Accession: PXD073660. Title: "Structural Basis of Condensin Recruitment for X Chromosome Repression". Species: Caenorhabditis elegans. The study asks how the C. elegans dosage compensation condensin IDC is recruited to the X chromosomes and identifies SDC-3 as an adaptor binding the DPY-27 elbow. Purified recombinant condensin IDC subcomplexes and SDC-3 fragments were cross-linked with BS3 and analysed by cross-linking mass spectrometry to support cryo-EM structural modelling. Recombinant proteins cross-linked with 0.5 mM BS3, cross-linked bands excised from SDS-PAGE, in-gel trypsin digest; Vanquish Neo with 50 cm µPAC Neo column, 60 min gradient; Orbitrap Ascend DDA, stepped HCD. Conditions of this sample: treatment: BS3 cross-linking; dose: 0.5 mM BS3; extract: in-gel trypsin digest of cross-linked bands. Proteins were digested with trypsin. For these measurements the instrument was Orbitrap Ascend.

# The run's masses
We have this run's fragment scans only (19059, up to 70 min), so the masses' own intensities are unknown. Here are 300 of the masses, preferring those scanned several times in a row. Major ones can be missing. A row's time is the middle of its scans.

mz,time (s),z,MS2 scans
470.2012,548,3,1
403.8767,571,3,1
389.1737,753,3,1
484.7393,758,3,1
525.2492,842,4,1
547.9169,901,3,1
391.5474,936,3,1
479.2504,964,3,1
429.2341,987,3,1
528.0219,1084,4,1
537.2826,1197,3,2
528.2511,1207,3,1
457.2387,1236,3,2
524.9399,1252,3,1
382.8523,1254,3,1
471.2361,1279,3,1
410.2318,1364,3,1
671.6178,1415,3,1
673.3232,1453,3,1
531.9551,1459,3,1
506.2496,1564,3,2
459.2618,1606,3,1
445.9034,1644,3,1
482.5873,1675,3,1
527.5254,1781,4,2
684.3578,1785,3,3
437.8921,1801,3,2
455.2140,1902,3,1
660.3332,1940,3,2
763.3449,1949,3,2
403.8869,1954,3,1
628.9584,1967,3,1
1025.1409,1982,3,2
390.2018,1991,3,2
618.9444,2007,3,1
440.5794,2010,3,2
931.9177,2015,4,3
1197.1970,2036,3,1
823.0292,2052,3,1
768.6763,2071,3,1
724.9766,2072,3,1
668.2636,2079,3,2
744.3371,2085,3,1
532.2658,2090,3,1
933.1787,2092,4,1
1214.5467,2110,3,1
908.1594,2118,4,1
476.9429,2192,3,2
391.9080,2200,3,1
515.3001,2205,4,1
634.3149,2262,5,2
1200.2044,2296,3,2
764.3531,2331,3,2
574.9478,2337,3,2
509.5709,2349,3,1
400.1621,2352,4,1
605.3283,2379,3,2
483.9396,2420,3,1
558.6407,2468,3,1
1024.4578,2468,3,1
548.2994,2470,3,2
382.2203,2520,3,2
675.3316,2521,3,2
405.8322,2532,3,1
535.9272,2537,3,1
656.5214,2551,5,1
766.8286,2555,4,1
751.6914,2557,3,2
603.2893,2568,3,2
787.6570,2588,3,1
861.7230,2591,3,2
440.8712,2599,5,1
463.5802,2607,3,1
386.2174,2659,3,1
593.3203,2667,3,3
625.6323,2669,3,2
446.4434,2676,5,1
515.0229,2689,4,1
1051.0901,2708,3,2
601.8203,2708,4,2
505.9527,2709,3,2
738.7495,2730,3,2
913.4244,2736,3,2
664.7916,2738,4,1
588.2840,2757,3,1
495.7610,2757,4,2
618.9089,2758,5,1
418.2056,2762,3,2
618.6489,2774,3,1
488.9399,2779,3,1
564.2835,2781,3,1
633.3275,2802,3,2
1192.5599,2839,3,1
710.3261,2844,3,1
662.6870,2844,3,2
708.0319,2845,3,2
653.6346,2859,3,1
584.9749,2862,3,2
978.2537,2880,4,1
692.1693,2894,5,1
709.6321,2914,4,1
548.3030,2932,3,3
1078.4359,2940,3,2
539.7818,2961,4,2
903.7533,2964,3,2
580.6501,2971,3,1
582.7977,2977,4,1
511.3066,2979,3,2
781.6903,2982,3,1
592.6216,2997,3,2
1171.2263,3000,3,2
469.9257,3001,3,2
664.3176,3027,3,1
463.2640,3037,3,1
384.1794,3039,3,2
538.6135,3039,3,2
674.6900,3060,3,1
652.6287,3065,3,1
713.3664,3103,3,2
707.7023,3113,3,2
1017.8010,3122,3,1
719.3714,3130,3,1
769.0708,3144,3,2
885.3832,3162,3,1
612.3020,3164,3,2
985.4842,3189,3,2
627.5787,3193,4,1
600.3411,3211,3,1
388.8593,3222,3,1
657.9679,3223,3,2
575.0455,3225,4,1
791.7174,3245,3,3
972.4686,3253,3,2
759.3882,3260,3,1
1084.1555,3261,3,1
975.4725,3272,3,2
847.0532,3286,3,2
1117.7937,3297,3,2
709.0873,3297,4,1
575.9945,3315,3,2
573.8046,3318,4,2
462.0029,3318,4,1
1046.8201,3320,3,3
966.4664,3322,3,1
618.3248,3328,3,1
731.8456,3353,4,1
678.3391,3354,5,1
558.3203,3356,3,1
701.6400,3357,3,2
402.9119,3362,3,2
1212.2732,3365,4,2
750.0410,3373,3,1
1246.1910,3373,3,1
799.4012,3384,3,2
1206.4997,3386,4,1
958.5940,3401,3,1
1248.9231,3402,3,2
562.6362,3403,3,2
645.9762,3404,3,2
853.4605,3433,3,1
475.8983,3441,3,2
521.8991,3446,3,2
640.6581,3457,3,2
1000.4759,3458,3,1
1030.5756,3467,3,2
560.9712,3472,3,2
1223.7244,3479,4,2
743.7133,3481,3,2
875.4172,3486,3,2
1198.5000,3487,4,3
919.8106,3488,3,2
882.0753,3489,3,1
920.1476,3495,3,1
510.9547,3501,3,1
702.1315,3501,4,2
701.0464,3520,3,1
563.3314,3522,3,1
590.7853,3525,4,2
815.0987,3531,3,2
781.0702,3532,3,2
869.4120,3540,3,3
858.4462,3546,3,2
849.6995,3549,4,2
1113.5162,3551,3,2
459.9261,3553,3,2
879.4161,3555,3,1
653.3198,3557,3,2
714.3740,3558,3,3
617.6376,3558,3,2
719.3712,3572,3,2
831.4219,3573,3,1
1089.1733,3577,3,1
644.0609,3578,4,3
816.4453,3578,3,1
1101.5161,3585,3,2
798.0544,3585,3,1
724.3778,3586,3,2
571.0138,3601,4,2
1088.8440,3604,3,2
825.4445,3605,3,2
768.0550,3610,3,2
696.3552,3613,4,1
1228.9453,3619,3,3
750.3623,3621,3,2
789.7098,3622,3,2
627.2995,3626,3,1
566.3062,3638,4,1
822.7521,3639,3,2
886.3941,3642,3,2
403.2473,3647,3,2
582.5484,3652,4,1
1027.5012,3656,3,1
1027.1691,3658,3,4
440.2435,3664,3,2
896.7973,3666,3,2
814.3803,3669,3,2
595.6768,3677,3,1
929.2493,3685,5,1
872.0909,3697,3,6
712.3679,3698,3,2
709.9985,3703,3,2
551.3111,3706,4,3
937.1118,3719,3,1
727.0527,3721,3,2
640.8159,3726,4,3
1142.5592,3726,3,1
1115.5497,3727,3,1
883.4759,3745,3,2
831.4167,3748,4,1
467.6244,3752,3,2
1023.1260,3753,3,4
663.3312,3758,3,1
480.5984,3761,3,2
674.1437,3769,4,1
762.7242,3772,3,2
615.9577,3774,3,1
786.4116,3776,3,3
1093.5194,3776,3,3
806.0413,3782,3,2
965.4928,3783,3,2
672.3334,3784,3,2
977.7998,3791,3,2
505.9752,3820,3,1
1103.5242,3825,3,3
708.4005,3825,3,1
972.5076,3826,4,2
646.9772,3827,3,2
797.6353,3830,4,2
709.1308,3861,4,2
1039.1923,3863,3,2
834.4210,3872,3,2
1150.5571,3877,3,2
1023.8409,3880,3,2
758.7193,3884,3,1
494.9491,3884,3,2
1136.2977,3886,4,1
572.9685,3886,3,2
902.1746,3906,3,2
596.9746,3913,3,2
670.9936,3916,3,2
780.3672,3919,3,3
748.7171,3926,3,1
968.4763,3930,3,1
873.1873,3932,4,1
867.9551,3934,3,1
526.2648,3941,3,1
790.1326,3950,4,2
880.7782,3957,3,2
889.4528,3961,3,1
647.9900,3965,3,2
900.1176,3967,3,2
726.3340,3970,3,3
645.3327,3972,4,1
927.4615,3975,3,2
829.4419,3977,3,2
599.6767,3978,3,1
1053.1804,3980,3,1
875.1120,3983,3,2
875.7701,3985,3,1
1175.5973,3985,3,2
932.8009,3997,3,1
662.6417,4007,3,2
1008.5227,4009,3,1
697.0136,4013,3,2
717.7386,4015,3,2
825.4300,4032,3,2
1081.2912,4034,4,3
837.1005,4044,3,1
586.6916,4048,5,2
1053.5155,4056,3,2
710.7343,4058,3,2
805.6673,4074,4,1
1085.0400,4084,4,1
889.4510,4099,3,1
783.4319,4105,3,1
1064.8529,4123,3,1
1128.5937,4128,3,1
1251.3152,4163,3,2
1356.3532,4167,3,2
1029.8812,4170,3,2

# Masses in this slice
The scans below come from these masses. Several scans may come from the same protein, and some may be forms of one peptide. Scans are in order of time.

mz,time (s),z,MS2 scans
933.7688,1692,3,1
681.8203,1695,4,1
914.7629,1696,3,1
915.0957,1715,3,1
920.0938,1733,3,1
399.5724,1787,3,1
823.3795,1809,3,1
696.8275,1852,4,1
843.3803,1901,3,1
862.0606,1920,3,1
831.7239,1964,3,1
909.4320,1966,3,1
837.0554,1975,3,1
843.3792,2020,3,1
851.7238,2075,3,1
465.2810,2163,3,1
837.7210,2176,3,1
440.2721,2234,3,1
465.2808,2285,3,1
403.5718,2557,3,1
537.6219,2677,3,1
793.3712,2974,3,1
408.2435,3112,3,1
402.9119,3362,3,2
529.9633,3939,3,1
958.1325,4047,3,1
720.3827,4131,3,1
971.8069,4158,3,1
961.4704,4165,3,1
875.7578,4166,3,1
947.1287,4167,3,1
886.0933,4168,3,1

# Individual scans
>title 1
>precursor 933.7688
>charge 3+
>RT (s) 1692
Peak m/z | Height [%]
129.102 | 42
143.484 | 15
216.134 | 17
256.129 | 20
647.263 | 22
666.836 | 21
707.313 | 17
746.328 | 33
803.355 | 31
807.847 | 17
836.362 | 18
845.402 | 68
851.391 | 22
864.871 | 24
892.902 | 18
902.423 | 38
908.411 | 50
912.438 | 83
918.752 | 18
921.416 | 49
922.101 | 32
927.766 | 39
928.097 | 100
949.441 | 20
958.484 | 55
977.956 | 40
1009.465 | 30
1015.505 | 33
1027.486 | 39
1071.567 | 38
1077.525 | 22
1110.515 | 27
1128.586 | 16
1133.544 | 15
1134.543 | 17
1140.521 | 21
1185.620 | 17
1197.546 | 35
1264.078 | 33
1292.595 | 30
Matched peaks: 928.097 precursor-NH3^3, 912.438 precursor-CH4SO^3, 845.402 b8, 958.484 b9, 908.411 y7, 921.416 y16^2, 129.102 y1-H2O, 977.956 y17^2, 927.766 precursor-H2O^3, 1027.486 y18^2, 1071.567 b10, 1197.546 y10, 746.328 b7, 1009.465 y8, 1292.595 y23^2, 1110.515 y9, 864.871 y15^2, 647.263 b6, 851.391 y6, 707.313 y12^2, 216.134 b2, 1134.543 y20^2, 807.847 y14^2, 1185.620 b11, 1133.544 y10-CH4SO
Proposed sequence: SKDSNDVVILNSNSESTTGEENK[Carbamidomethyl]M[Oxidation]K
Reliability: 0.40
Alternatives: SKDSNDVVILNSNSESTTGE[Carbamidomethyl]ENKM[Oxidation]K (0.15); SKDSNDVVILNSNSESTTGEE[Carbamidomethyl]NKM[Oxidation]K (0.15)
Too few site-determining ions to place the modification firmly.

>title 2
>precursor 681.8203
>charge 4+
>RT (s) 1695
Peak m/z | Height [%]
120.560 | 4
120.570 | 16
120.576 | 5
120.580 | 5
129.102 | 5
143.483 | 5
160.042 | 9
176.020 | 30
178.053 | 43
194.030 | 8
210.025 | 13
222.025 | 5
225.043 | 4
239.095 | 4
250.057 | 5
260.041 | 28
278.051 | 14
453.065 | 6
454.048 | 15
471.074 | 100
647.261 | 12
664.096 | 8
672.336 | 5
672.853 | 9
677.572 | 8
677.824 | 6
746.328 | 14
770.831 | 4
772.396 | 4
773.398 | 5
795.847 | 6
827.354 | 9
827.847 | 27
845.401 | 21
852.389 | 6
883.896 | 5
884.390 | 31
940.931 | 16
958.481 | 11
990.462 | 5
Matched peaks: none
Proposed sequence: no reliable match

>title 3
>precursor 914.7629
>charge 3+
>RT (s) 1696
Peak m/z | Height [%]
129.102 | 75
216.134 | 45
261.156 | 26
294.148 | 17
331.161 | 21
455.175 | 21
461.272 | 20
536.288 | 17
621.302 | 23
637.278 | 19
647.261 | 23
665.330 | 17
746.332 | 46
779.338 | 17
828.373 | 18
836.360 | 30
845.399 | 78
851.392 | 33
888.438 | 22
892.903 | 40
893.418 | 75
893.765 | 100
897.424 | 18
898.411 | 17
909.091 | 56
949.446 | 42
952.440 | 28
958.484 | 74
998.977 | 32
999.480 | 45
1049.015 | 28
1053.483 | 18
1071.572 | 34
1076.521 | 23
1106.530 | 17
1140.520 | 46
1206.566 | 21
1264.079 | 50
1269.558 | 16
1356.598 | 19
Matched peaks: 845.399 b8, 129.102 y1-H2O, 958.484 b9, 909.091 precursor-NH3^3, 1264.079 y23^2, 1140.520 y10, 746.332 b7, 999.480 y18^2+i, 216.134 b2, 949.446 y17^2, 892.903 y16^2, 1071.572 b10, 851.392 y7, 998.977 y18^2, 836.360 y15^2, 952.440 y8, 647.261 b6, 1076.521 y10-CH4SO, 888.438 y8-CH4SO, 1206.566 y22^2, 331.161 b3, 1356.598 y12, 828.373 b8-NH3, 1053.483 y9, 536.288 y4, 294.148 y2, 779.338 y14^2, 665.330 y5, 1269.558 y11
Proposed sequence: SKDSNDVVILNSNSESTTGEENKM[Oxidation]K
Reliability: 0.99

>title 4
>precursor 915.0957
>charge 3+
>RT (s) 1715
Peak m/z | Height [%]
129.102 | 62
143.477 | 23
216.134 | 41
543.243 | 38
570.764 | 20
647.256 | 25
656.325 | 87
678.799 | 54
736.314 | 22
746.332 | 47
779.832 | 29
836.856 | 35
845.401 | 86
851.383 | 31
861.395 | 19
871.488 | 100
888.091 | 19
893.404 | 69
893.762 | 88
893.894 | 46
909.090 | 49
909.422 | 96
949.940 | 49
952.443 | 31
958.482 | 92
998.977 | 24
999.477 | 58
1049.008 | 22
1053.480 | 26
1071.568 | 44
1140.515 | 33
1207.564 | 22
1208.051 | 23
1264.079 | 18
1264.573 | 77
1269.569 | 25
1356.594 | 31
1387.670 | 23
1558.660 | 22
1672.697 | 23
Relative to scan 3, the neutral mass is about 1.00 Da heavier. Shared peaks include that scan's b9, b10, y7, y8, y9, y10, y11 and y12. Shifted by that mass, divided by the ion's charge: scan 3's y14^2 to 779.832, y15^2 to 836.856, y16^2 to 893.404, y17^2 to 949.940, y18^2 to 999.477.
Matched peaks: 909.422 precursor-NH3^3, 958.482 b9, 893.762 precursor-CH4SO^3, 845.401 b8, 1264.573 y23^2, 893.404 y16^2, 129.102 y1-H2O, 999.477 y18^2, 678.799 y12^2, 949.940 y17^2, 909.090 precursor-H2O^3, 746.332 b7, 1071.568 b10, 216.134 b2, 836.856 y15^2, 1140.515 y10, 1356.594 y12, 851.383 y7, 952.443 y8, 779.832 y14^2, 1053.480 y9, 647.256 b6, 1269.569 y11, 1672.697 y15, 1387.670 b13, 1558.660 y14, 1049.008 y19^2, 736.314 y13^2, 570.764 y10^2, 861.395 y16-CH4SO^2
Proposed sequence: SKDSNDVVILNSN[Deamidated]SESTTGEENKM[Oxidation]K
Reliability: 0.90

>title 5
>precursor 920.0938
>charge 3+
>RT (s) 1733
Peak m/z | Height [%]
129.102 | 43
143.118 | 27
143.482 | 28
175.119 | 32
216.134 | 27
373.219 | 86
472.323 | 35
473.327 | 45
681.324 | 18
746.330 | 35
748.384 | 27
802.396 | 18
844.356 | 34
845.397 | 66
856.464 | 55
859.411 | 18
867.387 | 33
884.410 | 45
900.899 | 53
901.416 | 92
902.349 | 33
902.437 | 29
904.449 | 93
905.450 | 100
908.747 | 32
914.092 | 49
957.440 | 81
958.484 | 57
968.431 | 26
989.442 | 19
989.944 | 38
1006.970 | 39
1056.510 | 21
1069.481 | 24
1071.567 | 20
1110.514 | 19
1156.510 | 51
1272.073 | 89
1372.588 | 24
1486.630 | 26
Compared with scan 3, the neutral mass is about 15.99 Da heavier. Shared peaks include scan 3's b2, b7, b8, b9 and b10. Shifted by that mass: scan 3's y5 to 681.324, y7 to 867.387, y8 to 968.431, y9 to 1069.481, y10 to 1156.510.
Matched peaks: 1272.073 y23^2, 957.440 y17^2, 845.397 b8, 958.484 b9, 900.899 y16^2, 1156.510 y10, 914.092 precursor-H2O^3, 129.102 y1-H2O, 1006.970 y18^2, 746.330 b7, 844.356 y15^2, 867.387 y7, 216.134 b2, 1486.630 y13, 968.431 y8, 1069.481 y9, 1372.588 y12, 1056.510 y19^2, 1071.567 b10, 681.324 y5
Proposed sequence: SKDSNDVVILNSNSESTTGEENKM[Dioxidation]K
Reliability: 0.85

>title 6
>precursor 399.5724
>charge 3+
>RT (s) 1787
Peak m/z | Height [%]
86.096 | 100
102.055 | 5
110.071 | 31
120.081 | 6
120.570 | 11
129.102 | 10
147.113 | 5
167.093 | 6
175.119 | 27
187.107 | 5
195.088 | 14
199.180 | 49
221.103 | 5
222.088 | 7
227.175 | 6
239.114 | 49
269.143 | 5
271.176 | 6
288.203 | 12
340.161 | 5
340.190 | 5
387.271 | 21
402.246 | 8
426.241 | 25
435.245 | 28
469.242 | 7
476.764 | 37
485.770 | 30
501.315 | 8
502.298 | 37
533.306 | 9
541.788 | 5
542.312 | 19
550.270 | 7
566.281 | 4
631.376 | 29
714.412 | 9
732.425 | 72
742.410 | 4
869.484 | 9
Matched peaks: none
Proposed sequence: unassigned

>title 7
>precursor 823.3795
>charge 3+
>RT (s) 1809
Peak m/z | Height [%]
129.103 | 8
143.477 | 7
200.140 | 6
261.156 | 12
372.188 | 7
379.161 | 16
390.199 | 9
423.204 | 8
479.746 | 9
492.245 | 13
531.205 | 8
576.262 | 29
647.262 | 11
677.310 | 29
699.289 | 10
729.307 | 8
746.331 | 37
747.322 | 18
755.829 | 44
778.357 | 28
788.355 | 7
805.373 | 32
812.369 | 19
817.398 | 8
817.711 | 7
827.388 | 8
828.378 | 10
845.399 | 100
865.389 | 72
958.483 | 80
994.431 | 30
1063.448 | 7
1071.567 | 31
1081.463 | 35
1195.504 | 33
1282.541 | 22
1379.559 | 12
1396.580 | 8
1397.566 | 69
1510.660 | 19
Against scan 4, the neutral mass is about 275.15 Da lighter. The peaks in common include scan 4's b6, b7, b8, b9 and b10. Moved by the same mass, divided by the ion's charge: that scan's y8 to 677.310 (y6 here), y11 to 994.431 (y9 here), y12 to 1081.463 (y10 here), y15 to 1397.566 (y13 here), y15^2 to 699.289 (y13^2 here).
Matched peaks: 845.399 b8, 958.483 b9, 865.389 y8, 1397.566 y13, 755.829 y14^2, 746.331 b7, 1081.463 y10, 1195.504 y11, 1071.567 b10, 994.431 y9, 677.310 y6, 576.262 y5, 778.357 y7, 1282.541 y12, 1510.660 y14, 812.369 y15^2, 747.322 y14-NH3^2, 261.156 y2, 1379.559 y13-H2O, 647.262 b6, 828.378 b8-NH3, 699.289 y13^2, 390.199 y3, 479.746 b9^2, 827.388 b8-H2O, 423.204 b8^2, 129.103 y1-H2O, 729.307 b7-NH3, 372.188 y3-H2O, 1063.448 y10-H2O, 817.711 precursor-NH3^3
Proposed sequence: SKDSNDVVILN[Deamidated]SNSESTTGEENK
Reliability: 0.98

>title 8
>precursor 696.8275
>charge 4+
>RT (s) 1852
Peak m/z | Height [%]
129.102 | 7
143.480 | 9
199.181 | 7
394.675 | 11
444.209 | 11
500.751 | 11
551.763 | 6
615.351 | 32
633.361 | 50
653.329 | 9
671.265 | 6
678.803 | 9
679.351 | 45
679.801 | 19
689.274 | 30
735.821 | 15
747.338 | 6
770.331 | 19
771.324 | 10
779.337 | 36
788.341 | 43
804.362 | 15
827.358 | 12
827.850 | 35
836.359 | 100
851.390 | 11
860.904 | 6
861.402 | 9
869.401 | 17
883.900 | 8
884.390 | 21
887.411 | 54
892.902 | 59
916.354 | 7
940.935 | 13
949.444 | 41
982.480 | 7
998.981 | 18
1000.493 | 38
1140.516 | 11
Matched peaks: none
Proposed sequence: no reliable match

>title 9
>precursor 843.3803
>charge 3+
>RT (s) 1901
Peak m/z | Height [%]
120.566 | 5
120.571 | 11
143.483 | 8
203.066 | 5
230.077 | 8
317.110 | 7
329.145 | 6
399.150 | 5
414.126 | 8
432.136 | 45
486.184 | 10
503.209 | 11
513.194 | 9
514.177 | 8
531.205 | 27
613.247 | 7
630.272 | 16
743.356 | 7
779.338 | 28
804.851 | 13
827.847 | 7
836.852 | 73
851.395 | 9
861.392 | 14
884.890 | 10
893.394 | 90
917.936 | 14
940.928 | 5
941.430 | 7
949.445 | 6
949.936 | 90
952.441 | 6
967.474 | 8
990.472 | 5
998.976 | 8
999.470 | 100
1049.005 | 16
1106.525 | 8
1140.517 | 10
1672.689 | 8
Relative to scan 4, the neutral mass is about 215.15 Da lighter. Shared peaks include that scan's y8, y10, y15, y15^2, y16^2, y17^2, y18^2 and y19^2.
Matched peaks: 999.470 y18^2, 949.936 y17^2, 893.394 y16^2, 836.852 y15^2, 432.136 b4, 779.338 y14^2, 531.205 b5, 630.272 b6, 1049.005 y19^2, 861.392 y16-CH4SO^2, 917.936 y17-CH4SO^2, 804.851 y15-CH4SO^2, 503.209 a5, 1140.517 y10, 851.395 y7, 513.194 b5-H2O, 514.177 b5-NH3, 1106.525 y20^2, 1672.689 y15, 414.126 b4-H2O, 967.474 y18-CH4SO^2, 230.077 internal-ND, 613.247 b6-NH3, 317.110 b3, 941.430 y17-NH3^2, 743.356 b7, 827.847 y15-H2O^2, 329.145 internal-NDV, 952.441 y8, 990.472 y18-H2O^2, 940.928 y17-H2O^2, 203.066 b2
Proposed sequence: DSNDVVILN[Deamidated]SNSESTTGEENKM[Oxidation]K
Reliability: 0.95

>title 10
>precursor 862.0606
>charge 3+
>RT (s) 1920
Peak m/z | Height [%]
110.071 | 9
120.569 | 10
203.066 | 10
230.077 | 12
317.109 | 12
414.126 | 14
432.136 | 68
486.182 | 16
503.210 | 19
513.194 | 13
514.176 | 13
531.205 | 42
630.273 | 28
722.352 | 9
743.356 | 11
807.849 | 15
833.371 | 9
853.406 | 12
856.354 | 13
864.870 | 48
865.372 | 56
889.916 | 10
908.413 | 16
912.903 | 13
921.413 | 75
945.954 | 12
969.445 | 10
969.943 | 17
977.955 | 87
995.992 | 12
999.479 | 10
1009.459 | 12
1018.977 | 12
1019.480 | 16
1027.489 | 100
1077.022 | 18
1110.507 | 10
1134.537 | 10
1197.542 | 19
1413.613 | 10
Matched peaks: 1027.489 y18^2, 977.955 y17^2, 921.413 y16^2, 432.136 b4, 865.372 y15^2+i, 864.870 y15^2, 531.205 b5, 630.273 b6, 503.210 a5, 1197.542 y10, 1077.022 y19^2, 969.943 y17-NH3^2+i, 1019.480 y18-NH3^2+i, 908.413 y7, 807.849 y14^2, 414.126 b4-H2O, 912.903 y16-NH3^2, 856.354 y15-NH3^2, 513.194 b5-H2O, 514.176 b5-NH3, 1009.459 y8, 317.109 b3, 230.077 internal-ND, 1018.977 y18-NH3^2, 945.954 y17-CH4SO^2, 743.356 b7, 1110.507 y9, 1413.613 y12, 969.445 y17-NH3^2, 1134.537 y20^2, 203.066 b2, 722.352 y5
Proposed sequence: DSNDVVILNSNSESTTGEENK[Carbamidomethyl]M[Oxidation]K
Reliability: 0.45
Alternatives: DSNDVVILNSNSESTTGEE[Carbamidomethyl]NKM[Oxidation]K (0.20); DSNDVVILNSNSESTTGEENKM[Oxidation]K[Carbamidomethyl] (0.05)
Too few site-determining ions to place the modification firmly.

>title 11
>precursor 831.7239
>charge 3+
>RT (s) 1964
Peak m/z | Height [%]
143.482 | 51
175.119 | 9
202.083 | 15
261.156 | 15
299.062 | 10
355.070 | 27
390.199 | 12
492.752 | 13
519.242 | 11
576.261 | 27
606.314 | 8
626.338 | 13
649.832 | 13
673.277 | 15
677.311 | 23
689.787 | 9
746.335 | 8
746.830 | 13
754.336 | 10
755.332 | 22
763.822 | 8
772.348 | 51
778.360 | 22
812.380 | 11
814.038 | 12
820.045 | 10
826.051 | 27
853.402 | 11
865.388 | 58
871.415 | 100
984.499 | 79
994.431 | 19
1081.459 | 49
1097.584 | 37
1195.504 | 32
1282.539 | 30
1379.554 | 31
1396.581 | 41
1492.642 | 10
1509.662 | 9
Against scan 7, this peptide measures about 25.03 Da heavier. The peaks in common include that scan's y5, y6, y7, y8, y9, y10, y11 and y12.
Matched peaks: 871.415 b8, 984.499 b9, 865.388 y8, 772.348 b7, 1081.459 y10, 1396.581 y13, 1097.584 b10, 1195.504 y11, 1379.554 y13-NH3, 1282.539 y12, 826.051 precursor-NH3^3, 576.261 y5, 677.311 y6, 755.332 y14^2, 778.360 y7, 994.431 y9, 202.083 internal-SN, 261.156 y2, 673.277 b6, 649.832 b12^2, 492.752 b9^2, 746.830 y14-NH3^2, 390.199 y3, 519.242 y4, 853.402 b8-H2O, 754.336 b7-H2O, 1492.642 y14-NH3, 1509.662 y14, 689.787 y13-H2O^2, 746.335 y14-H2O^2, 606.314 b11^2
Proposed sequence: [Delta:H(2)C(2)]-SKDSNDVVILNSNSESTTGEENK
Reliability: 0.65

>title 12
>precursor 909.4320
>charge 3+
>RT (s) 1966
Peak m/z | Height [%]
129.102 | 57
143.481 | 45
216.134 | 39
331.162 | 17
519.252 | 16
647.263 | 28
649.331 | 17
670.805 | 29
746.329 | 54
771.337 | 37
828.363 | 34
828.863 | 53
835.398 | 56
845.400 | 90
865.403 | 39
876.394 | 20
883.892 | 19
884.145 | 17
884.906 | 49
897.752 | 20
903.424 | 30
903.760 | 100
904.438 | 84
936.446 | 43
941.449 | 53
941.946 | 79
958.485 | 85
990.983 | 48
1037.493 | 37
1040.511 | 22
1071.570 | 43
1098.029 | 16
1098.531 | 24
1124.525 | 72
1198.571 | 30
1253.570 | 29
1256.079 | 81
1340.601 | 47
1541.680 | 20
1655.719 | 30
Compared with scan 3, this peptide measures about 15.99 Da lighter. Recurring here: that scan's b2, b3, b6, b7, b8, b9 and b10. Shifted by that mass: scan 3's y5 to 649.331, y7 to 835.398, y8 to 936.446, y9 to 1037.493, y10 to 1124.525.
Matched peaks: 903.760 precursor-NH3^3, 845.400 b8, 958.485 b9, 1256.079 y23^2, 941.946 y17^2+i, 1124.525 y10, 129.102 y1-H2O, 835.398 y7, 746.329 b7, 828.863 y15^2+i, 941.449 y17^2, 884.906 y16^2, 990.983 y18^2, 1340.601 y12, 1071.570 b10, 936.446 y8, 216.134 b2, 1037.493 y9, 771.337 y14^2, 828.363 y15^2, 903.424 precursor-H2O^3, 1655.719 y15, 1198.571 y22^2, 1253.570 y11, 670.805 y12^2, 647.263 b6, 1098.531 y20^2+i, 1040.511 y19^2, 1541.680 y14, 876.394 y16-NH3^2, 331.162 b3, 649.331 y5, 519.252 y9^2, 1098.029 y20^2
Proposed sequence: SKDSNDVVILNSNSESTTGEENKMK
Reliability: 0.99

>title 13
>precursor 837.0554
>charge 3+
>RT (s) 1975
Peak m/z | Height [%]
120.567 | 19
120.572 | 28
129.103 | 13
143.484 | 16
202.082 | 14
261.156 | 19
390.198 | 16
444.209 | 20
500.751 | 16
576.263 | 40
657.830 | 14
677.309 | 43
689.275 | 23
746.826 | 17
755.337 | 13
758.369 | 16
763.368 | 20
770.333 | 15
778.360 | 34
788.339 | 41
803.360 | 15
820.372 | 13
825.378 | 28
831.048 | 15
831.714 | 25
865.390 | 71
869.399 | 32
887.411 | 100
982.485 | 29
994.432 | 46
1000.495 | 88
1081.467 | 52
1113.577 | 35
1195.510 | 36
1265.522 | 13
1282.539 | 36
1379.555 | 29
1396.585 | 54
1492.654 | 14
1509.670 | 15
Matched peaks: 887.411 b8, 1000.495 b9, 865.390 y8, 1396.585 y13, 1081.467 y10, 994.432 y9, 677.309 y6, 788.339 b7, 576.263 y5, 1195.510 y11, 1282.539 y12, 1113.577 b10, 778.360 y7, 869.399 b8-H2O, 982.485 b9-H2O, 1379.555 y13-NH3, 120.572 b2-H2O^2, 689.275 b6, 444.209 b8^2, 261.156 y2, 746.826 y14-NH3^2, 500.751 b9^2, 758.369 b14^2, 390.198 y3, 770.333 b7-H2O, 1509.670 y14, 831.048 precursor-H2O^3, 803.360 y15-NH3^2, 202.082 internal-SN, 1492.654 y14-NH3, 657.830 b12^2, 1265.522 y12-NH3, 129.103 y1-H2O, 755.337 y14^2
Proposed sequence: [Acetyl]-SKDSNDVVILNSNSESTTGEENK
Reliability: 0.30
Alternatives: SK[Acetyl]DSNDVVILNSNSESTTGEENK (0.10)
Too few site-determining ions to place the modification firmly.

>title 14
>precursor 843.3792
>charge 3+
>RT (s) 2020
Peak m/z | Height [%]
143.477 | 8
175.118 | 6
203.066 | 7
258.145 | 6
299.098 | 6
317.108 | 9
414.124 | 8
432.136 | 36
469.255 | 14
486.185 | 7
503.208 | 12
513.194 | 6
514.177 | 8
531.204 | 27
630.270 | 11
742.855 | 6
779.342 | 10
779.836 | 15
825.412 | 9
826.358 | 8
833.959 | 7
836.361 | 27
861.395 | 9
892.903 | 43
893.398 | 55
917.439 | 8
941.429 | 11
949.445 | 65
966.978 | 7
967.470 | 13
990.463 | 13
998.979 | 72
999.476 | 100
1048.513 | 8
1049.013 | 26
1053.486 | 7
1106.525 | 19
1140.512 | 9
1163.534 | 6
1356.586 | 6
Matched peaks: 999.476 y18^2+i, 998.979 y18^2, 949.445 y17^2, 893.398 y16^2+i, 892.903 y16^2, 432.136 b4, 836.361 y15^2, 531.204 b5, 1049.013 y19^2+i, 990.463 y18-NH3^2, 503.208 a5, 630.270 b6, 779.342 y14^2, 1140.512 y10, 317.108 b3, 414.124 b4-H2O, 514.177 b5-NH3, 1048.513 y19^2, 917.439 y17-CH4SO^2, 203.066 b2, 1053.486 y9, 966.978 y18-CH4SO^2, 513.194 b5-H2O, 299.098 b3-H2O, 1356.586 y12
Proposed sequence: DSNDVVILNSNSESTTGEENKM[Oxidation]K selected as M+1
Reliability: 0.40
Alternatives: DSNDVVILNSN[Deamidated]SESTTGEENKM[Oxidation]K (0.15); DSNDVVILN[Deamidated]SNSESTTGEENKM[Oxidation]K (0.10)

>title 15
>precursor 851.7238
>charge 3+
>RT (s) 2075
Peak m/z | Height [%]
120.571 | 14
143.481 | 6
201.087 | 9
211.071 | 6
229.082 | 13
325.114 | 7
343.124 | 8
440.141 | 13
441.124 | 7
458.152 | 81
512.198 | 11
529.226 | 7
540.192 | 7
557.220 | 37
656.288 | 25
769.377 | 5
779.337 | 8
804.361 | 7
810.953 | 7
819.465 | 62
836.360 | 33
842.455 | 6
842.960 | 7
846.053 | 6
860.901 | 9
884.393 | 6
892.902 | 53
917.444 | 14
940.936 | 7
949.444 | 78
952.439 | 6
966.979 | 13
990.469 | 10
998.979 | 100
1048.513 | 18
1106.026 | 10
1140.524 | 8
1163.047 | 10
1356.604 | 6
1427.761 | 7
Relative to scan 9, the neutral mass is about 25.03 Da heavier. Shared peaks include that scan's y8, y10 and y14^2.
Matched peaks: 998.979 y18^2, 458.152 b4, 949.444 y17^2, 892.902 y16^2, 557.220 b5, 836.360 y15^2, 656.288 b6, 1048.513 y19^2, 917.444 y17-CH4SO^2, 966.979 y18-CH4SO^2, 229.082 b2, 440.141 b4-H2O, 1163.047 y21^2, 1106.026 y20^2, 990.469 y18-NH3^2, 201.087 a2, 860.901 y16-CH4SO^2, 779.337 y14^2, 1140.524 y10, 343.124 b3, 441.124 b4-NH3, 940.936 y17-NH3^2, 529.226 a5, 325.114 b3-H2O, 540.192 b5-NH3, 804.361 y15-CH4SO^2, 1356.604 y12, 846.053 precursor-NH3^3, 952.439 y8, 211.071 b2-H2O, 884.393 y16-NH3^2, 769.377 b7
Proposed sequence: [Delta:H(2)C(2)]-DSNDVVILNSNSESTTGEENKM[Oxidation]K
Reliability: 0.70

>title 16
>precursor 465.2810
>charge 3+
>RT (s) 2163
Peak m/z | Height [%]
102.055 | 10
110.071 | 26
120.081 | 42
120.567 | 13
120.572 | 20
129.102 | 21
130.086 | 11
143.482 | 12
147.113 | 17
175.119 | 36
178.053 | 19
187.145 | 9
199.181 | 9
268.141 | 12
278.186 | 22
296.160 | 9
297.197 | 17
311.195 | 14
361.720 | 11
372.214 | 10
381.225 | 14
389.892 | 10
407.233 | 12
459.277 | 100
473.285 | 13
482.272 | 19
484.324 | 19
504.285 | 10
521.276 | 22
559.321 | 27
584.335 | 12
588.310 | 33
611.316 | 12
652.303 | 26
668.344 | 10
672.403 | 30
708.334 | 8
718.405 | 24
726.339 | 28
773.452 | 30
Matched peaks: 459.277 precursor-H2O^3, 175.119 y1, 672.403 y5, 773.452 y6, 559.321 y4, 110.071 imm H, 484.324 b4, 311.195 b5^2, 361.720 b6^2, 504.285 b8^2
Proposed sequence: RLITHTLD[Carbamidomethyl]VIR
Reliability: 0.90

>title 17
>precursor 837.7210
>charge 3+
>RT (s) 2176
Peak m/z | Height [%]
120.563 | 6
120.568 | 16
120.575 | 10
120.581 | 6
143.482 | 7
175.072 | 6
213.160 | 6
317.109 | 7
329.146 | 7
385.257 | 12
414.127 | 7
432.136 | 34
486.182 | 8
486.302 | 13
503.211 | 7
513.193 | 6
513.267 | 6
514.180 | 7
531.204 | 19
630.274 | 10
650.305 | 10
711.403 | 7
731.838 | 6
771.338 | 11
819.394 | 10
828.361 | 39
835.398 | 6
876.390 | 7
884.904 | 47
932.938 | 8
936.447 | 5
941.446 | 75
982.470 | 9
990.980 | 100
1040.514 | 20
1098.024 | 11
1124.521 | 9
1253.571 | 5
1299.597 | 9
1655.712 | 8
Compared with scan 12, this peptide measures about 215.13 Da lighter. Recurring here: that scan's y14^2, y15, y15^2, y16^2, y17^2, y18^2, y19^2 and y20^2. Moved by the same mass: that scan's b6 to 432.136 (b4 here), b7 to 531.204 (b5 here), b8 to 630.274 (b6 here).
Matched peaks: 990.980 y18^2, 941.446 y17^2, 884.904 y16^2, 828.361 y15^2, 432.136 b4, 1040.514 y19^2, 531.204 b5, 771.338 y14^2, 1098.024 y20^2, 630.274 b6, 1124.521 y10, 982.470 y18-NH3^2, 932.938 y17-NH3^2, 1655.712 y15, 503.211 a5, 414.127 b4-H2O, 329.146 internal-NDV, 514.180 b5-NH3, 876.390 y16-NH3^2, 317.109 b3, 175.072 a2, 213.160 internal-VI, 835.398 y7, 513.193 b5-H2O, 1253.571 y11, 936.447 y8
Proposed sequence: DSNDVVILNSNSESTTGEENKMK
Reliability: 0.99

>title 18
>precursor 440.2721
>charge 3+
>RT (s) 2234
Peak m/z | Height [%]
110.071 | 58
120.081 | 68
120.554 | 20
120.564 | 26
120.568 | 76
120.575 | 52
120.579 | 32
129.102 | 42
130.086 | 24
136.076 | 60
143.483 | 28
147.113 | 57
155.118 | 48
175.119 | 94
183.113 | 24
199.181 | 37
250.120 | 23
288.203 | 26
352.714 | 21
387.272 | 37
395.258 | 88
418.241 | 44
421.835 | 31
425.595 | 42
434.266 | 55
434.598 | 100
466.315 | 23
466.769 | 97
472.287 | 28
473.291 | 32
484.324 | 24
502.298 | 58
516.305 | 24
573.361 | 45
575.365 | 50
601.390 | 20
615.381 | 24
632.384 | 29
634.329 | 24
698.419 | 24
Compared with scan 16, the neutral mass is about 75.03 Da lighter. Recurring here: scan 16's b4 and y1. Shifted by that mass, divided by the ion's charge: that scan's b8^2 to 466.769, y6 to 698.419.
Matched peaks: 434.598 precursor-NH3^3, 466.769 b8^2, 175.119 y1, 110.071 imm H, 502.298 y4, 434.266 precursor-H2O^3, 418.241 y7^2, 387.272 y3, 288.203 y2, 516.305 b9^2, 698.419 y6, 484.324 b4, 615.381 y5, 466.315 b4-H2O, 352.714 b6^2
Proposed sequence: RLITHT[Dehydrated]LDVIR
Reliability: 0.90

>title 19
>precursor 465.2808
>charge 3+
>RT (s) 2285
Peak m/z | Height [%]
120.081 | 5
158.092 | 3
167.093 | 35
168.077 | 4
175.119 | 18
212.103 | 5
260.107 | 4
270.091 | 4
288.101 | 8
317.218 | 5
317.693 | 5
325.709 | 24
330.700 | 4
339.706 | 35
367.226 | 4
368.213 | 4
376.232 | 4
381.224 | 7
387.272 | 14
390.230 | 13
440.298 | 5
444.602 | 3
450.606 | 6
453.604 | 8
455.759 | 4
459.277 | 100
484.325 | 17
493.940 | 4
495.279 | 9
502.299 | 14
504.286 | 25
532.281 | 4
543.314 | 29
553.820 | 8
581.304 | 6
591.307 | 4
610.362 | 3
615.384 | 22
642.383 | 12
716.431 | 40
Same precursor as scan 16, but 2 min later. A modification may sit on another residue here, which would move the fragments between the two sites. The peaks in common include scan 16's b4, b8^2 and y1.
Matched peaks: 459.277 precursor-H2O^3, 716.431 y6, 339.706 b5^2, 504.286 b8^2, 615.384 y5, 175.119 y1, 484.325 b4, 502.299 y4, 387.272 y3, 390.230 b6^2, 495.279 b8-H2O^2, 553.820 b9^2, 381.224 b6-H2O^2, 455.759 y7^2, 330.700 b5-H2O^2, 610.362 b10^2, 158.092 y1-NH3
Proposed sequence: RLITH[Carbamidomethyl]TLDVIR
Reliability: 0.85

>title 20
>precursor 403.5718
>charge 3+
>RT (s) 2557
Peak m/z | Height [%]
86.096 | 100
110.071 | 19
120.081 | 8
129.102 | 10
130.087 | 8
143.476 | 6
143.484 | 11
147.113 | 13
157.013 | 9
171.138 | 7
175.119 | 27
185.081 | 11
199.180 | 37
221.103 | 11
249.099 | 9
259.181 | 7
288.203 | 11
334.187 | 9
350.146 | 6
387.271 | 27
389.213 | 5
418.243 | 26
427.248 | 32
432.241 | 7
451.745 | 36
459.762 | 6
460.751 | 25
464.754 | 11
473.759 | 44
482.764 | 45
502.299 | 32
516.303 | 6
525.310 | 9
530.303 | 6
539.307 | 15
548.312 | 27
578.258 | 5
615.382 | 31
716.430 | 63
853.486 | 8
Compared with scan 19, this peptide measures about 185.13 Da lighter. The peaks in common include scan 19's y1, y3, y4, y5 and y6.
Matched peaks: 86.096 imm L/I, 716.430 y6, 482.764 y8-H2O^2, 199.180 a2, 502.299 y4, 427.248 y7^2, 615.382 y5, 175.119 y1, 548.312 y9^2, 387.271 y3, 418.243 y7-H2O^2, 110.071 imm H, 539.307 y9-H2O^2, 288.203 y2, 853.486 y7
Proposed sequence: LIT[Formyl]HTLDVIR
Reliability: 0.80
Alternatives: [Formyl]-LITHTLDVIR (0.05)
Too few site-determining ions to place the modification firmly.

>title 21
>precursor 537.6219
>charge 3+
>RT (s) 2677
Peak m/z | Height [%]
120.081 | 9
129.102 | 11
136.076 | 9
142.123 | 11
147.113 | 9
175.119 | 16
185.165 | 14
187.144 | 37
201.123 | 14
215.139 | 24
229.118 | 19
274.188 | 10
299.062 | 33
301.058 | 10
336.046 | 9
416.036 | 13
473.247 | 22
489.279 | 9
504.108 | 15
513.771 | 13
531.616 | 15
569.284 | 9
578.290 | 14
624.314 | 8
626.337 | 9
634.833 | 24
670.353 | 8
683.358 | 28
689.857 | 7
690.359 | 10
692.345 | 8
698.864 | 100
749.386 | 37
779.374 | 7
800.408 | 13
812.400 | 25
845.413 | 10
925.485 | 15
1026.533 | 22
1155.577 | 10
Matched peaks: 698.864 y13^2, 187.144 a2, 749.386 y14^2, 683.358 y6, 812.400 y7, 634.833 y11^2, 215.139 b2, 1026.533 y9, 175.119 y1, 531.616 precursor-H2O^3, 925.485 y8, 578.290 y10^2, 513.771 y9^2, 1155.577 y10, 690.359 y13-H2O^2+i, 489.279 y4, 569.284 y10-H2O^2, 626.337 y5, 670.353 y12^2, 689.857 y13-H2O^2
Proposed sequence: LTGALETLEGHSNLR
Reliability: 0.99

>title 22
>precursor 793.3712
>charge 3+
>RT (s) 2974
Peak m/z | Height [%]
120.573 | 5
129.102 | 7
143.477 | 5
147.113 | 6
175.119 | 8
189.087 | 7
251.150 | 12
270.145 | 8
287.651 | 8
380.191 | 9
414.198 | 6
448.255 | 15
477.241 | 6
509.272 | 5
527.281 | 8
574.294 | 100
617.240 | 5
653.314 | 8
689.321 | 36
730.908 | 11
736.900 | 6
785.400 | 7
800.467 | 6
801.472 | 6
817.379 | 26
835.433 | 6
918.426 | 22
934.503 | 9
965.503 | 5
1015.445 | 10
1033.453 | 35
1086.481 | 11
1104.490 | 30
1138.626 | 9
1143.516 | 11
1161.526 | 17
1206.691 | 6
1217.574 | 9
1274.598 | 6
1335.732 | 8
Matched peaks: 574.294 y5, 689.321 y6, 1033.453 y9, 1104.490 y10, 817.379 y7, 918.426 y8, 1161.526 b11, 1086.481 y10-H2O, 1143.516 b11-H2O, 1015.445 y9-H2O, 1217.574 y11, 270.145 b3-H2O, 175.119 y1, 527.281 b6-H2O, 287.651 y5^2, 189.087 b2, 477.241 y4, 414.198 b5-H2O, 1274.598 b12
Proposed sequence: STVGSILDD[Carbamidomethyl]SELADTQDPSTNR
Reliability: 0.15
Alternatives: STVGSILD[Carbamidomethyl]DSELADTQDPSTNR (0.15); STVGSILDDSE[Carbamidomethyl]LADTQDPSTNR (0.10)
Too few site-determining ions to place the modification firmly.

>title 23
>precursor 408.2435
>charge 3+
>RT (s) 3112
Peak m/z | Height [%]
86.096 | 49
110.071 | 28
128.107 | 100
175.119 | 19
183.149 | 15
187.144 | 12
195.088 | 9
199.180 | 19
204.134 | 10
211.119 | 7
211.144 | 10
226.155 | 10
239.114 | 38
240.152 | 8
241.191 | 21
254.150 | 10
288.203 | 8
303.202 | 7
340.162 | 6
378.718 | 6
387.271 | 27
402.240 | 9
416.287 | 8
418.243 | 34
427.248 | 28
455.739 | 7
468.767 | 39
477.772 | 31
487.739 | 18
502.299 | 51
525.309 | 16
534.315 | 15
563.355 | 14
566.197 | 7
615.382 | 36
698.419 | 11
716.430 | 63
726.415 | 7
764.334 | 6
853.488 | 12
Against scan 19, this peptide measures about 171.11 Da lighter. Shared peaks include that scan's y1, y3, y4, y5 and y6. Shifted by that mass, divided by the ion's charge: scan 19's b5^2 to 254.150 (b4^2 here).
Matched peaks: 128.107 a1, 716.430 y6, 502.299 y4, 86.096 imm L/I, 468.767 y8-H2O^2, 239.114 internal-TH, 615.382 y5, 418.243 y7-H2O^2, 477.772 y8^2, 427.248 y7^2, 110.071 imm H, 387.271 y3, 241.191 a2, 175.119 y1, 525.309 y9-H2O^2, 534.315 y9^2, 853.488 y7, 698.419 y6-H2O, 254.150 b4^2, 402.240 precursor-H2O^3, 288.203 y2, 211.119 internal-TH-CO, 340.162 internal-THT
Proposed sequence: [Acetyl]-LITHTLDVIR
Reliability: 0.85

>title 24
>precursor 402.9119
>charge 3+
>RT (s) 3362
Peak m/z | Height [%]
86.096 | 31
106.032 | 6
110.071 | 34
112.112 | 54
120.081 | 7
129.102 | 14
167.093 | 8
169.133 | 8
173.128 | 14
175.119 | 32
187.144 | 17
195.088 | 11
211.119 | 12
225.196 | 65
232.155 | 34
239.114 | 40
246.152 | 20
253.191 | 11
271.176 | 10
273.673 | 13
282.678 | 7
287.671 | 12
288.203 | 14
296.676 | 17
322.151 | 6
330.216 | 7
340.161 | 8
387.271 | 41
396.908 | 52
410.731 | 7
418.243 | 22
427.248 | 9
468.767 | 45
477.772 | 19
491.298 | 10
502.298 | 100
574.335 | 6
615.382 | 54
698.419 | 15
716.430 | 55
Against scan 23, this peptide measures about 15.99 Da lighter. Recurring here: scan 23's y1, y2, y3, y4, y5, y6, y7^2 and y8^2. Moved by the same mass, divided by the ion's charge: that scan's b4^2 to 246.152.
Matched peaks: 502.298 y4, 225.196 a2, 716.430 y6, 615.382 y5, 112.112 a1, 396.908 precursor-H2O^3, 468.767 y8-H2O^2, 387.271 y3, 239.114 internal-TH, 110.071 imm H, 175.119 y1, 86.096 imm L/I, 418.243 y7-H2O^2, 246.152 b4^2, 477.772 y8^2, 296.676 b5^2, 698.419 y6-H2O, 288.203 y2, 287.671 b5-H2O^2, 211.119 internal-TH-CO, 253.191 b2, 491.298 b4, 271.176 y2-NH3, 427.248 y7^2, 340.161 internal-THT, 410.731 b7^2, 574.335 b5-H2O, 322.151 internal-THT-H2O
Proposed sequence: [Delta:H(2)C(2)]-LITHTLDVIR
Reliability: 0.85

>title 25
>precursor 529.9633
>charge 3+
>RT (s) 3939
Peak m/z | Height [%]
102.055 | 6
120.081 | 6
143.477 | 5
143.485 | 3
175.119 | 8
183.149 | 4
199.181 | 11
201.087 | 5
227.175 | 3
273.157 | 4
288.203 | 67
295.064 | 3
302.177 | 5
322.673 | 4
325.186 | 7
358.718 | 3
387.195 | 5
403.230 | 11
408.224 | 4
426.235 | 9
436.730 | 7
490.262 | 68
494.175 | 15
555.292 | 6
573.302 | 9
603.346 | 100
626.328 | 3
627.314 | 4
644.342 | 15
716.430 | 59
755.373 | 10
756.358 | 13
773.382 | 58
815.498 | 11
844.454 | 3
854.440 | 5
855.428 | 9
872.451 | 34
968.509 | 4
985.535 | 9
Matched peaks: 603.346 y5, 490.262 y4, 288.203 y2, 716.430 y6, 773.382 b7, 872.451 b8, 644.342 b6, 756.358 b7-NH3, 815.498 y7, 403.230 y3, 199.181 internal-LI-CO, 755.373 b7-H2O, 855.428 b8-NH3, 985.535 b9, 426.235 b4, 573.302 b5, 175.119 y1, 325.186 b3, 555.292 b5-H2O, 102.055 imm E, 120.081 imm F, 854.440 b8-H2O, 201.087 internal-AE, 302.177 y5^2, 627.314 b6-NH3, 183.149 a2, 968.509 b9-NH3, 408.224 b4-H2O, 358.718 y6^2, 626.328 b6-H2O, 844.454 a8, 227.175 internal-LI
Proposed sequence: PINTFAEVLISDLR
Reliability: 0.99

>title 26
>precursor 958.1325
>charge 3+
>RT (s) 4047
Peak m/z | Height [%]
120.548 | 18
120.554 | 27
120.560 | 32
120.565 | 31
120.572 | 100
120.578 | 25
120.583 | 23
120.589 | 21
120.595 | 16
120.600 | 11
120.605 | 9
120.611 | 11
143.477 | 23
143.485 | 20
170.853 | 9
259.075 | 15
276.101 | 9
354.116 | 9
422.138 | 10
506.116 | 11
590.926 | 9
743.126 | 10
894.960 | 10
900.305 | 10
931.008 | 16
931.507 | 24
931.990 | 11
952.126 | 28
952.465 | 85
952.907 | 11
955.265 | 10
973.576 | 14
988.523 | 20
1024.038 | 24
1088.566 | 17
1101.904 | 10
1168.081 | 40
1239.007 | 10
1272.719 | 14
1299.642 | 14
Matched peaks: 952.465 precursor-NH3^3, 1168.081 y20^2, 952.126 precursor-H2O^3, 931.507 y16^2+i, 1024.038 y18^2, 988.523 y17^2, 931.008 y16^2, 259.075 b2-NH3, 1272.719 y11, 973.576 y8, 422.138 b3-NH3, 276.101 b2
Proposed sequence: QM[Oxidation]YVC[Carbamidomethyl]QADP[Oxidation]INTFAEVLISDLREK
Reliability: 0.35

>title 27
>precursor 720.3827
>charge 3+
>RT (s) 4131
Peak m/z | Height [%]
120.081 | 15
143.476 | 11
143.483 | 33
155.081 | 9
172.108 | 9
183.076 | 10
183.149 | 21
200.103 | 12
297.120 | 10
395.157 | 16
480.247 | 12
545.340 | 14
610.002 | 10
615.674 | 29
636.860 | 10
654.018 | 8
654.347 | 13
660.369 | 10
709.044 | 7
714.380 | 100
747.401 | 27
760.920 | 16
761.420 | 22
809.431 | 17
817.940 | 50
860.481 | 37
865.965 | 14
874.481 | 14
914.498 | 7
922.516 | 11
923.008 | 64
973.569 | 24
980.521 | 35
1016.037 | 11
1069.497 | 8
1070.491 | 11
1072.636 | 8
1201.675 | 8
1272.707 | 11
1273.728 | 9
Matched peaks: 714.380 precursor-H2O^3, 923.008 y16^2, 817.940 y14^2, 860.481 y7, 980.521 y17^2, 615.674 y16^3, 747.401 y6, 973.569 y8, 761.420 y13^2+i, 809.431 y14-NH3^2, 395.157 b4-NH3, 760.920 y13^2, 120.081 imm F, 865.965 y15-NH3^2, 545.340 y4, 874.481 y15^2, 654.347 y17^3+i, 200.103 b2, 1016.037 y18^2, 1272.707 y11, 297.120 b3-H2O, 660.369 y5, 636.860 y11^2, 183.076 b2-NH3, 172.108 a2, 1201.675 y10, 1072.636 y9, 654.018 y17^3, 1069.497 b10-H2O, 914.498 y16-NH3^2
Proposed sequence: QADPINTFAEVLISDLREK
Reliability: 0.99

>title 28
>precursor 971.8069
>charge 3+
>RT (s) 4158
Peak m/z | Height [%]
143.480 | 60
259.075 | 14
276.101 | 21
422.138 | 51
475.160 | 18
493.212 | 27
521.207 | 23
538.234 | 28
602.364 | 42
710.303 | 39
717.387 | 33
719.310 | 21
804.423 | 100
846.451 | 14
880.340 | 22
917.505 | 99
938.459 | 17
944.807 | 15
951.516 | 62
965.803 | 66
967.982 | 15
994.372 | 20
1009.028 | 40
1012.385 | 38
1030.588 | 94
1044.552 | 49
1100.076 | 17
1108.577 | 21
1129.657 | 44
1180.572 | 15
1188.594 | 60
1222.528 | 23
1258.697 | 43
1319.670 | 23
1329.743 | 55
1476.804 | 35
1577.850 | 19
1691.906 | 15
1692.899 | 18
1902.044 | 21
Matched peaks: 804.423 y6, 917.505 y7, 1030.588 y8, 965.803 precursor-H2O^3, 951.516 y16^2, 1188.594 y20^2, 1329.743 y11, 422.138 b3-NH3, 1044.552 y18^2, 1129.657 y9, 1258.697 y10, 602.364 y4, 1009.028 y17^2, 1012.385 b8, 1476.804 y12, 717.387 y5, 538.234 b4, 521.207 b4-NH3, 1319.670 y22^2, 1222.528 b10, 880.340 b7-NH3, 276.101 b2, 1108.577 y19^2, 1902.044 y16, 994.372 b8-H2O, 1577.850 y13, 1692.899 y14+i, 475.160 internal-C[Carbamidomethyl]QAD, 1100.076 y19-NH3^2, 1691.906 y14, 259.075 b2-NH3, 846.451 y14^2
Proposed sequence: QM[Oxidation]YVC[Carbamidomethyl]QADPINTFAEVLISDLRE[Carbamidomethyl]K
Reliability: 0.60
Alternatives: QM[Oxidation]YVC[Carbamidomethyl]QADPINTFAEVLISDLREK[Carbamidomethyl] (0.10)
Too few site-determining ions to place the modification firmly.

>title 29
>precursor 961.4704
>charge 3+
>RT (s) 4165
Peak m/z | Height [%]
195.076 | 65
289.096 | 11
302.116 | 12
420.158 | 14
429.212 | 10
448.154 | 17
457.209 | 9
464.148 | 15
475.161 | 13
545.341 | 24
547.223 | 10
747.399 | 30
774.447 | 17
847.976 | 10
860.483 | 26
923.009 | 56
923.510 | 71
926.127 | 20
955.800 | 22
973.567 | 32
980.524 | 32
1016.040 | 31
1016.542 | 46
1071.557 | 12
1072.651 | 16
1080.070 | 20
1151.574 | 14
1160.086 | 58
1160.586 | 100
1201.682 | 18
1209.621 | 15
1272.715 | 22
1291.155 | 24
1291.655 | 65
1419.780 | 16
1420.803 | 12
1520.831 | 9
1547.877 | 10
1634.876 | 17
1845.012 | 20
Compared with scan 27, this peptide measures about 723.26 Da heavier. The peaks in common include that scan's y6, y7, y8, y10, y11, y16^2, y17^2 and y18^2.
Matched peaks: 1160.586 y20^2+i, 923.510 y16^2+i, 1291.655 y22^2+i, 1160.086 y20^2, 923.009 y16^2, 1016.542 y18^2+i, 980.524 y17^2, 973.567 y8, 1016.040 y18^2, 747.399 y6, 860.483 y7, 545.341 y4, 1291.155 y22^2, 955.800 precursor-NH3^3, 1272.715 y11, 1845.012 y16, 1080.070 y19^2, 1201.682 y10, 1634.876 y14, 448.154 b3-NH3, 1419.780 y12, 1209.621 y21^2, 1151.574 y20-NH3^2, 475.161 internal-C[Carbamidomethyl]QAD, 302.116 b2, 1071.557 y19-NH3^2, 289.096 internal-C[Carbamidomethyl]Q, 547.223 b4-NH3, 1520.831 y13
Proposed sequence: [Acetyl]-QMYVC[Carbamidomethyl]QADPINTFAEVLISDLREK
Reliability: 0.50

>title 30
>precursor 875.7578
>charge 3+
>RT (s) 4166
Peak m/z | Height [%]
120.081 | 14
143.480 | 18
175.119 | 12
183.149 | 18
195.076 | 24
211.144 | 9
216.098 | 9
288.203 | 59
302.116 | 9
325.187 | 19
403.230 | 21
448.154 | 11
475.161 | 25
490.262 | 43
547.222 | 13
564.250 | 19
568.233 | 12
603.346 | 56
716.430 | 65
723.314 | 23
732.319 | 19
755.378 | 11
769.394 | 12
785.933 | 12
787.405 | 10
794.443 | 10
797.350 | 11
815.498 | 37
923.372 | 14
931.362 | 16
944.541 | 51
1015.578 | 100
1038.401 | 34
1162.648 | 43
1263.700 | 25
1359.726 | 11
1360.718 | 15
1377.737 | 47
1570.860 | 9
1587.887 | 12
Compared with scan 25, the neutral mass is about 1037.38 Da heavier. The peaks in common include that scan's y1, y2, y3, y4, y5, y6 and y7.
Matched peaks: 1015.578 y9, 716.430 y6, 288.203 y2, 603.346 y5, 944.541 y8, 1377.737 y12, 490.262 y4, 1162.648 y10, 815.498 y7, 1038.401 b8, 475.161 internal-C[Carbamidomethyl]QAD, 1263.700 y11, 403.230 y3, 564.250 b4, 325.187 internal-PIN, 183.149 internal-PI-CO, 1360.718 y12-NH3, 923.372 b7, 120.081 imm F, 547.222 b4-NH3, 785.933 y14-NH3^2, 1587.887 y14, 175.119 y1, 448.154 b3-NH3, 1359.726 y12-H2O, 794.443 y14^2, 216.098 internal-NT, 1570.860 y14-NH3, 302.116 b2, 211.144 internal-PI
Proposed sequence: [Acetyl]-QMYVC[Carbamidomethyl]QADPINTFAEVLISDLR
Reliability: 0.65

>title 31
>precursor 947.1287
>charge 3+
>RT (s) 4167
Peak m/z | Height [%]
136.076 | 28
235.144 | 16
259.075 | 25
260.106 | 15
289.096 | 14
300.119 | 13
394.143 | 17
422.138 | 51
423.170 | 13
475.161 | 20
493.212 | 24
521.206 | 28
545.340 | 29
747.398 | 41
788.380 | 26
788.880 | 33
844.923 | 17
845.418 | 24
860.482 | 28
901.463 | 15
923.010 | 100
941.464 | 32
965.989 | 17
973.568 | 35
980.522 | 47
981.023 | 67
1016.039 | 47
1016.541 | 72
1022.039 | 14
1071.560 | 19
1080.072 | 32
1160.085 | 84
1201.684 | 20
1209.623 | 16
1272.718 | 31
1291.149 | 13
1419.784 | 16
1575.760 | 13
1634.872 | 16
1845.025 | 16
Relative to scan 27, this peptide measures about 680.24 Da heavier. The peaks in common include that scan's y6, y7, y8, y10, y11, y16^2, y17^2 and y18^2.
Matched peaks: 923.010 y16^2, 1160.085 y20^2, 1016.541 y18^2+i, 981.023 y17^2+i, 422.138 b3, 1016.039 y18^2, 980.522 y17^2, 747.398 y6, 973.568 y8, 1080.072 y19^2, 1272.718 y11, 545.340 y4, 521.206 b4, 136.076 imm Y, 860.482 y7, 259.075 b2, 493.212 a4, 1201.684 y10, 475.161 internal-C[Carbamidomethyl]QAD, 1071.560 y19-NH3^2, 394.143 a3, 1845.025 y16, 1419.784 y12, 1634.872 y14, 1209.623 y21^2, 260.106 internal-VC[Carbamidomethyl], 289.096 internal-C[Carbamidomethyl]Q, 1291.149 y22^2, 423.170 internal-YVC[Carbamidomethyl]
Proposed sequence: [Gln->pyro-Glu]-QM[Oxidation]YVC[Carbamidomethyl]QADPINTFAEVLISDLREK
Reliability: 0.99

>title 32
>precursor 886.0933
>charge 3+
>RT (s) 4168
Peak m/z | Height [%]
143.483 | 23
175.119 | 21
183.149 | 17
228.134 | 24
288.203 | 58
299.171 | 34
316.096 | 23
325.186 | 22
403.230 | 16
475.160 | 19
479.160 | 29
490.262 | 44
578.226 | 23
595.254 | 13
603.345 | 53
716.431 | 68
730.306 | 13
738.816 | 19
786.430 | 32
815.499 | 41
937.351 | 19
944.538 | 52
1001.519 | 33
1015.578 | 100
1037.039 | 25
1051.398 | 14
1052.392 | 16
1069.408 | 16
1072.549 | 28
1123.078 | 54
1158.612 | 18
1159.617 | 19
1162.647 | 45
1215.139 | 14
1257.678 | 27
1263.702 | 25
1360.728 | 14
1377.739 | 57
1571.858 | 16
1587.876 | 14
Matched peaks: none
Proposed sequence: unknown

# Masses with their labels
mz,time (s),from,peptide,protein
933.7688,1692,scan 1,SKDSNDVVILNSNSESTTGEENK[Carbamidomethyl]M[Oxidation]K (only a guess),"capg-1, if the peptide is right"
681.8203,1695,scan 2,unknown,-
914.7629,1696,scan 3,SKDSNDVVILNSNSESTTGEENKM[Oxidation]K,capg-1
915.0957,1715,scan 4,SKDSNDVVILNSN[Deamidated]SESTTGEENKM[Oxidation]K,capg-1
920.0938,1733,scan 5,SKDSNDVVILNSNSESTTGEENKM[Dioxidation]K,capg-1
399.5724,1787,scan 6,unknown,-
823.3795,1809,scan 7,SKDSNDVVILN[Deamidated]SNSESTTGEENK,capg-1
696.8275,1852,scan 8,unknown,-
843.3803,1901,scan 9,DSNDVVILN[Deamidated]SNSESTTGEENKM[Oxidation]K,capg-1
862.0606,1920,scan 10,DSNDVVILNSNSESTTGEENK[Carbamidomethyl]M[Oxidation]K (only a guess),"capg-1, if the peptide is right"
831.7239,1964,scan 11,[Delta:H(2)C(2)]-SKDSNDVVILNSNSESTTGEENK (uncertain),"capg-1, if the peptide is right"
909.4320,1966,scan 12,SKDSNDVVILNSNSESTTGEENKMK,capg-1
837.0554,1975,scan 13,[Acetyl]-SKDSNDVVILNSNSESTTGEENK (only a guess),"capg-1, if the peptide is right"
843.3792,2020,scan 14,DSNDVVILNSNSESTTGEENKM[Oxidation]K selected as M+1 (only a guess),"capg-1, if the peptide is right"
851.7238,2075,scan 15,[Delta:H(2)C(2)]-DSNDVVILNSNSESTTGEENKM[Oxidation]K (uncertain),"capg-1, if the peptide is right"
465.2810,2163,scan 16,RLITHTLD[Carbamidomethyl]VIR,capg-1
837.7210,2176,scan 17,DSNDVVILNSNSESTTGEENKMK,capg-1
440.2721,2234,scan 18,RLITHT[Dehydrated]LDVIR,capg-1
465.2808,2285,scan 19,RLITH[Carbamidomethyl]TLDVIR,capg-1
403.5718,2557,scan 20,LIT[Formyl]HTLDVIR (site uncertain),capg-1
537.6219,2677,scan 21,LTGALETLEGHSNLR,capg-1
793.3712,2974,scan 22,STVGSILDD[Carbamidomethyl]SELADTQDPSTNR (only a guess),"capg-1, if the peptide is right"
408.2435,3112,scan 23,[Acetyl]-LITHTLDVIR,capg-1
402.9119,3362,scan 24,[Delta:H(2)C(2)]-LITHTLDVIR,capg-1
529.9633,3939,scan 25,PINTFAEVLISDLR,capg-1
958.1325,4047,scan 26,QM[Oxidation]YVC[Carbamidomethyl]QADP[Oxidation]INTFAEVLISDLREK (only a guess),"capg-1, if the peptide is right"
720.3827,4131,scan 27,QADPINTFAEVLISDLREK,capg-1
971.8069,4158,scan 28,QM[Oxidation]YVC[Carbamidomethyl]QADPINTFAEVLISDLRE[Carbamidomethyl]K (uncertain),"capg-1, if the peptide is right"
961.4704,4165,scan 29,[Acetyl]-QMYVC[Carbamidomethyl]QADPINTFAEVLISDLREK (uncertain),"capg-1, if the peptide is right"
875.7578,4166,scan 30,[Acetyl]-QMYVC[Carbamidomethyl]QADPINTFAEVLISDLR (uncertain),"capg-1, if the peptide is right"
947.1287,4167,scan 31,[Gln->pyro-Glu]-QM[Oxidation]YVC[Carbamidomethyl]QADPINTFAEVLISDLREK,capg-1
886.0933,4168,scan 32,unknown,-

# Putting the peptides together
- Scans 3, 4, 5, 7, 9, 12, 16, 17, 18, 19, 20, 21, 23, 24, 25, 27 and 31: 9 peptides of Condensin complex subunit capg-1 (capg-1, G5EFJ4). These scans cover residues 380-404 and 418-467 of its 1153 residues. Scans 1, 10, 11, 13, 14, 15, 22, 26, 28, 29 and 30 may belong here too.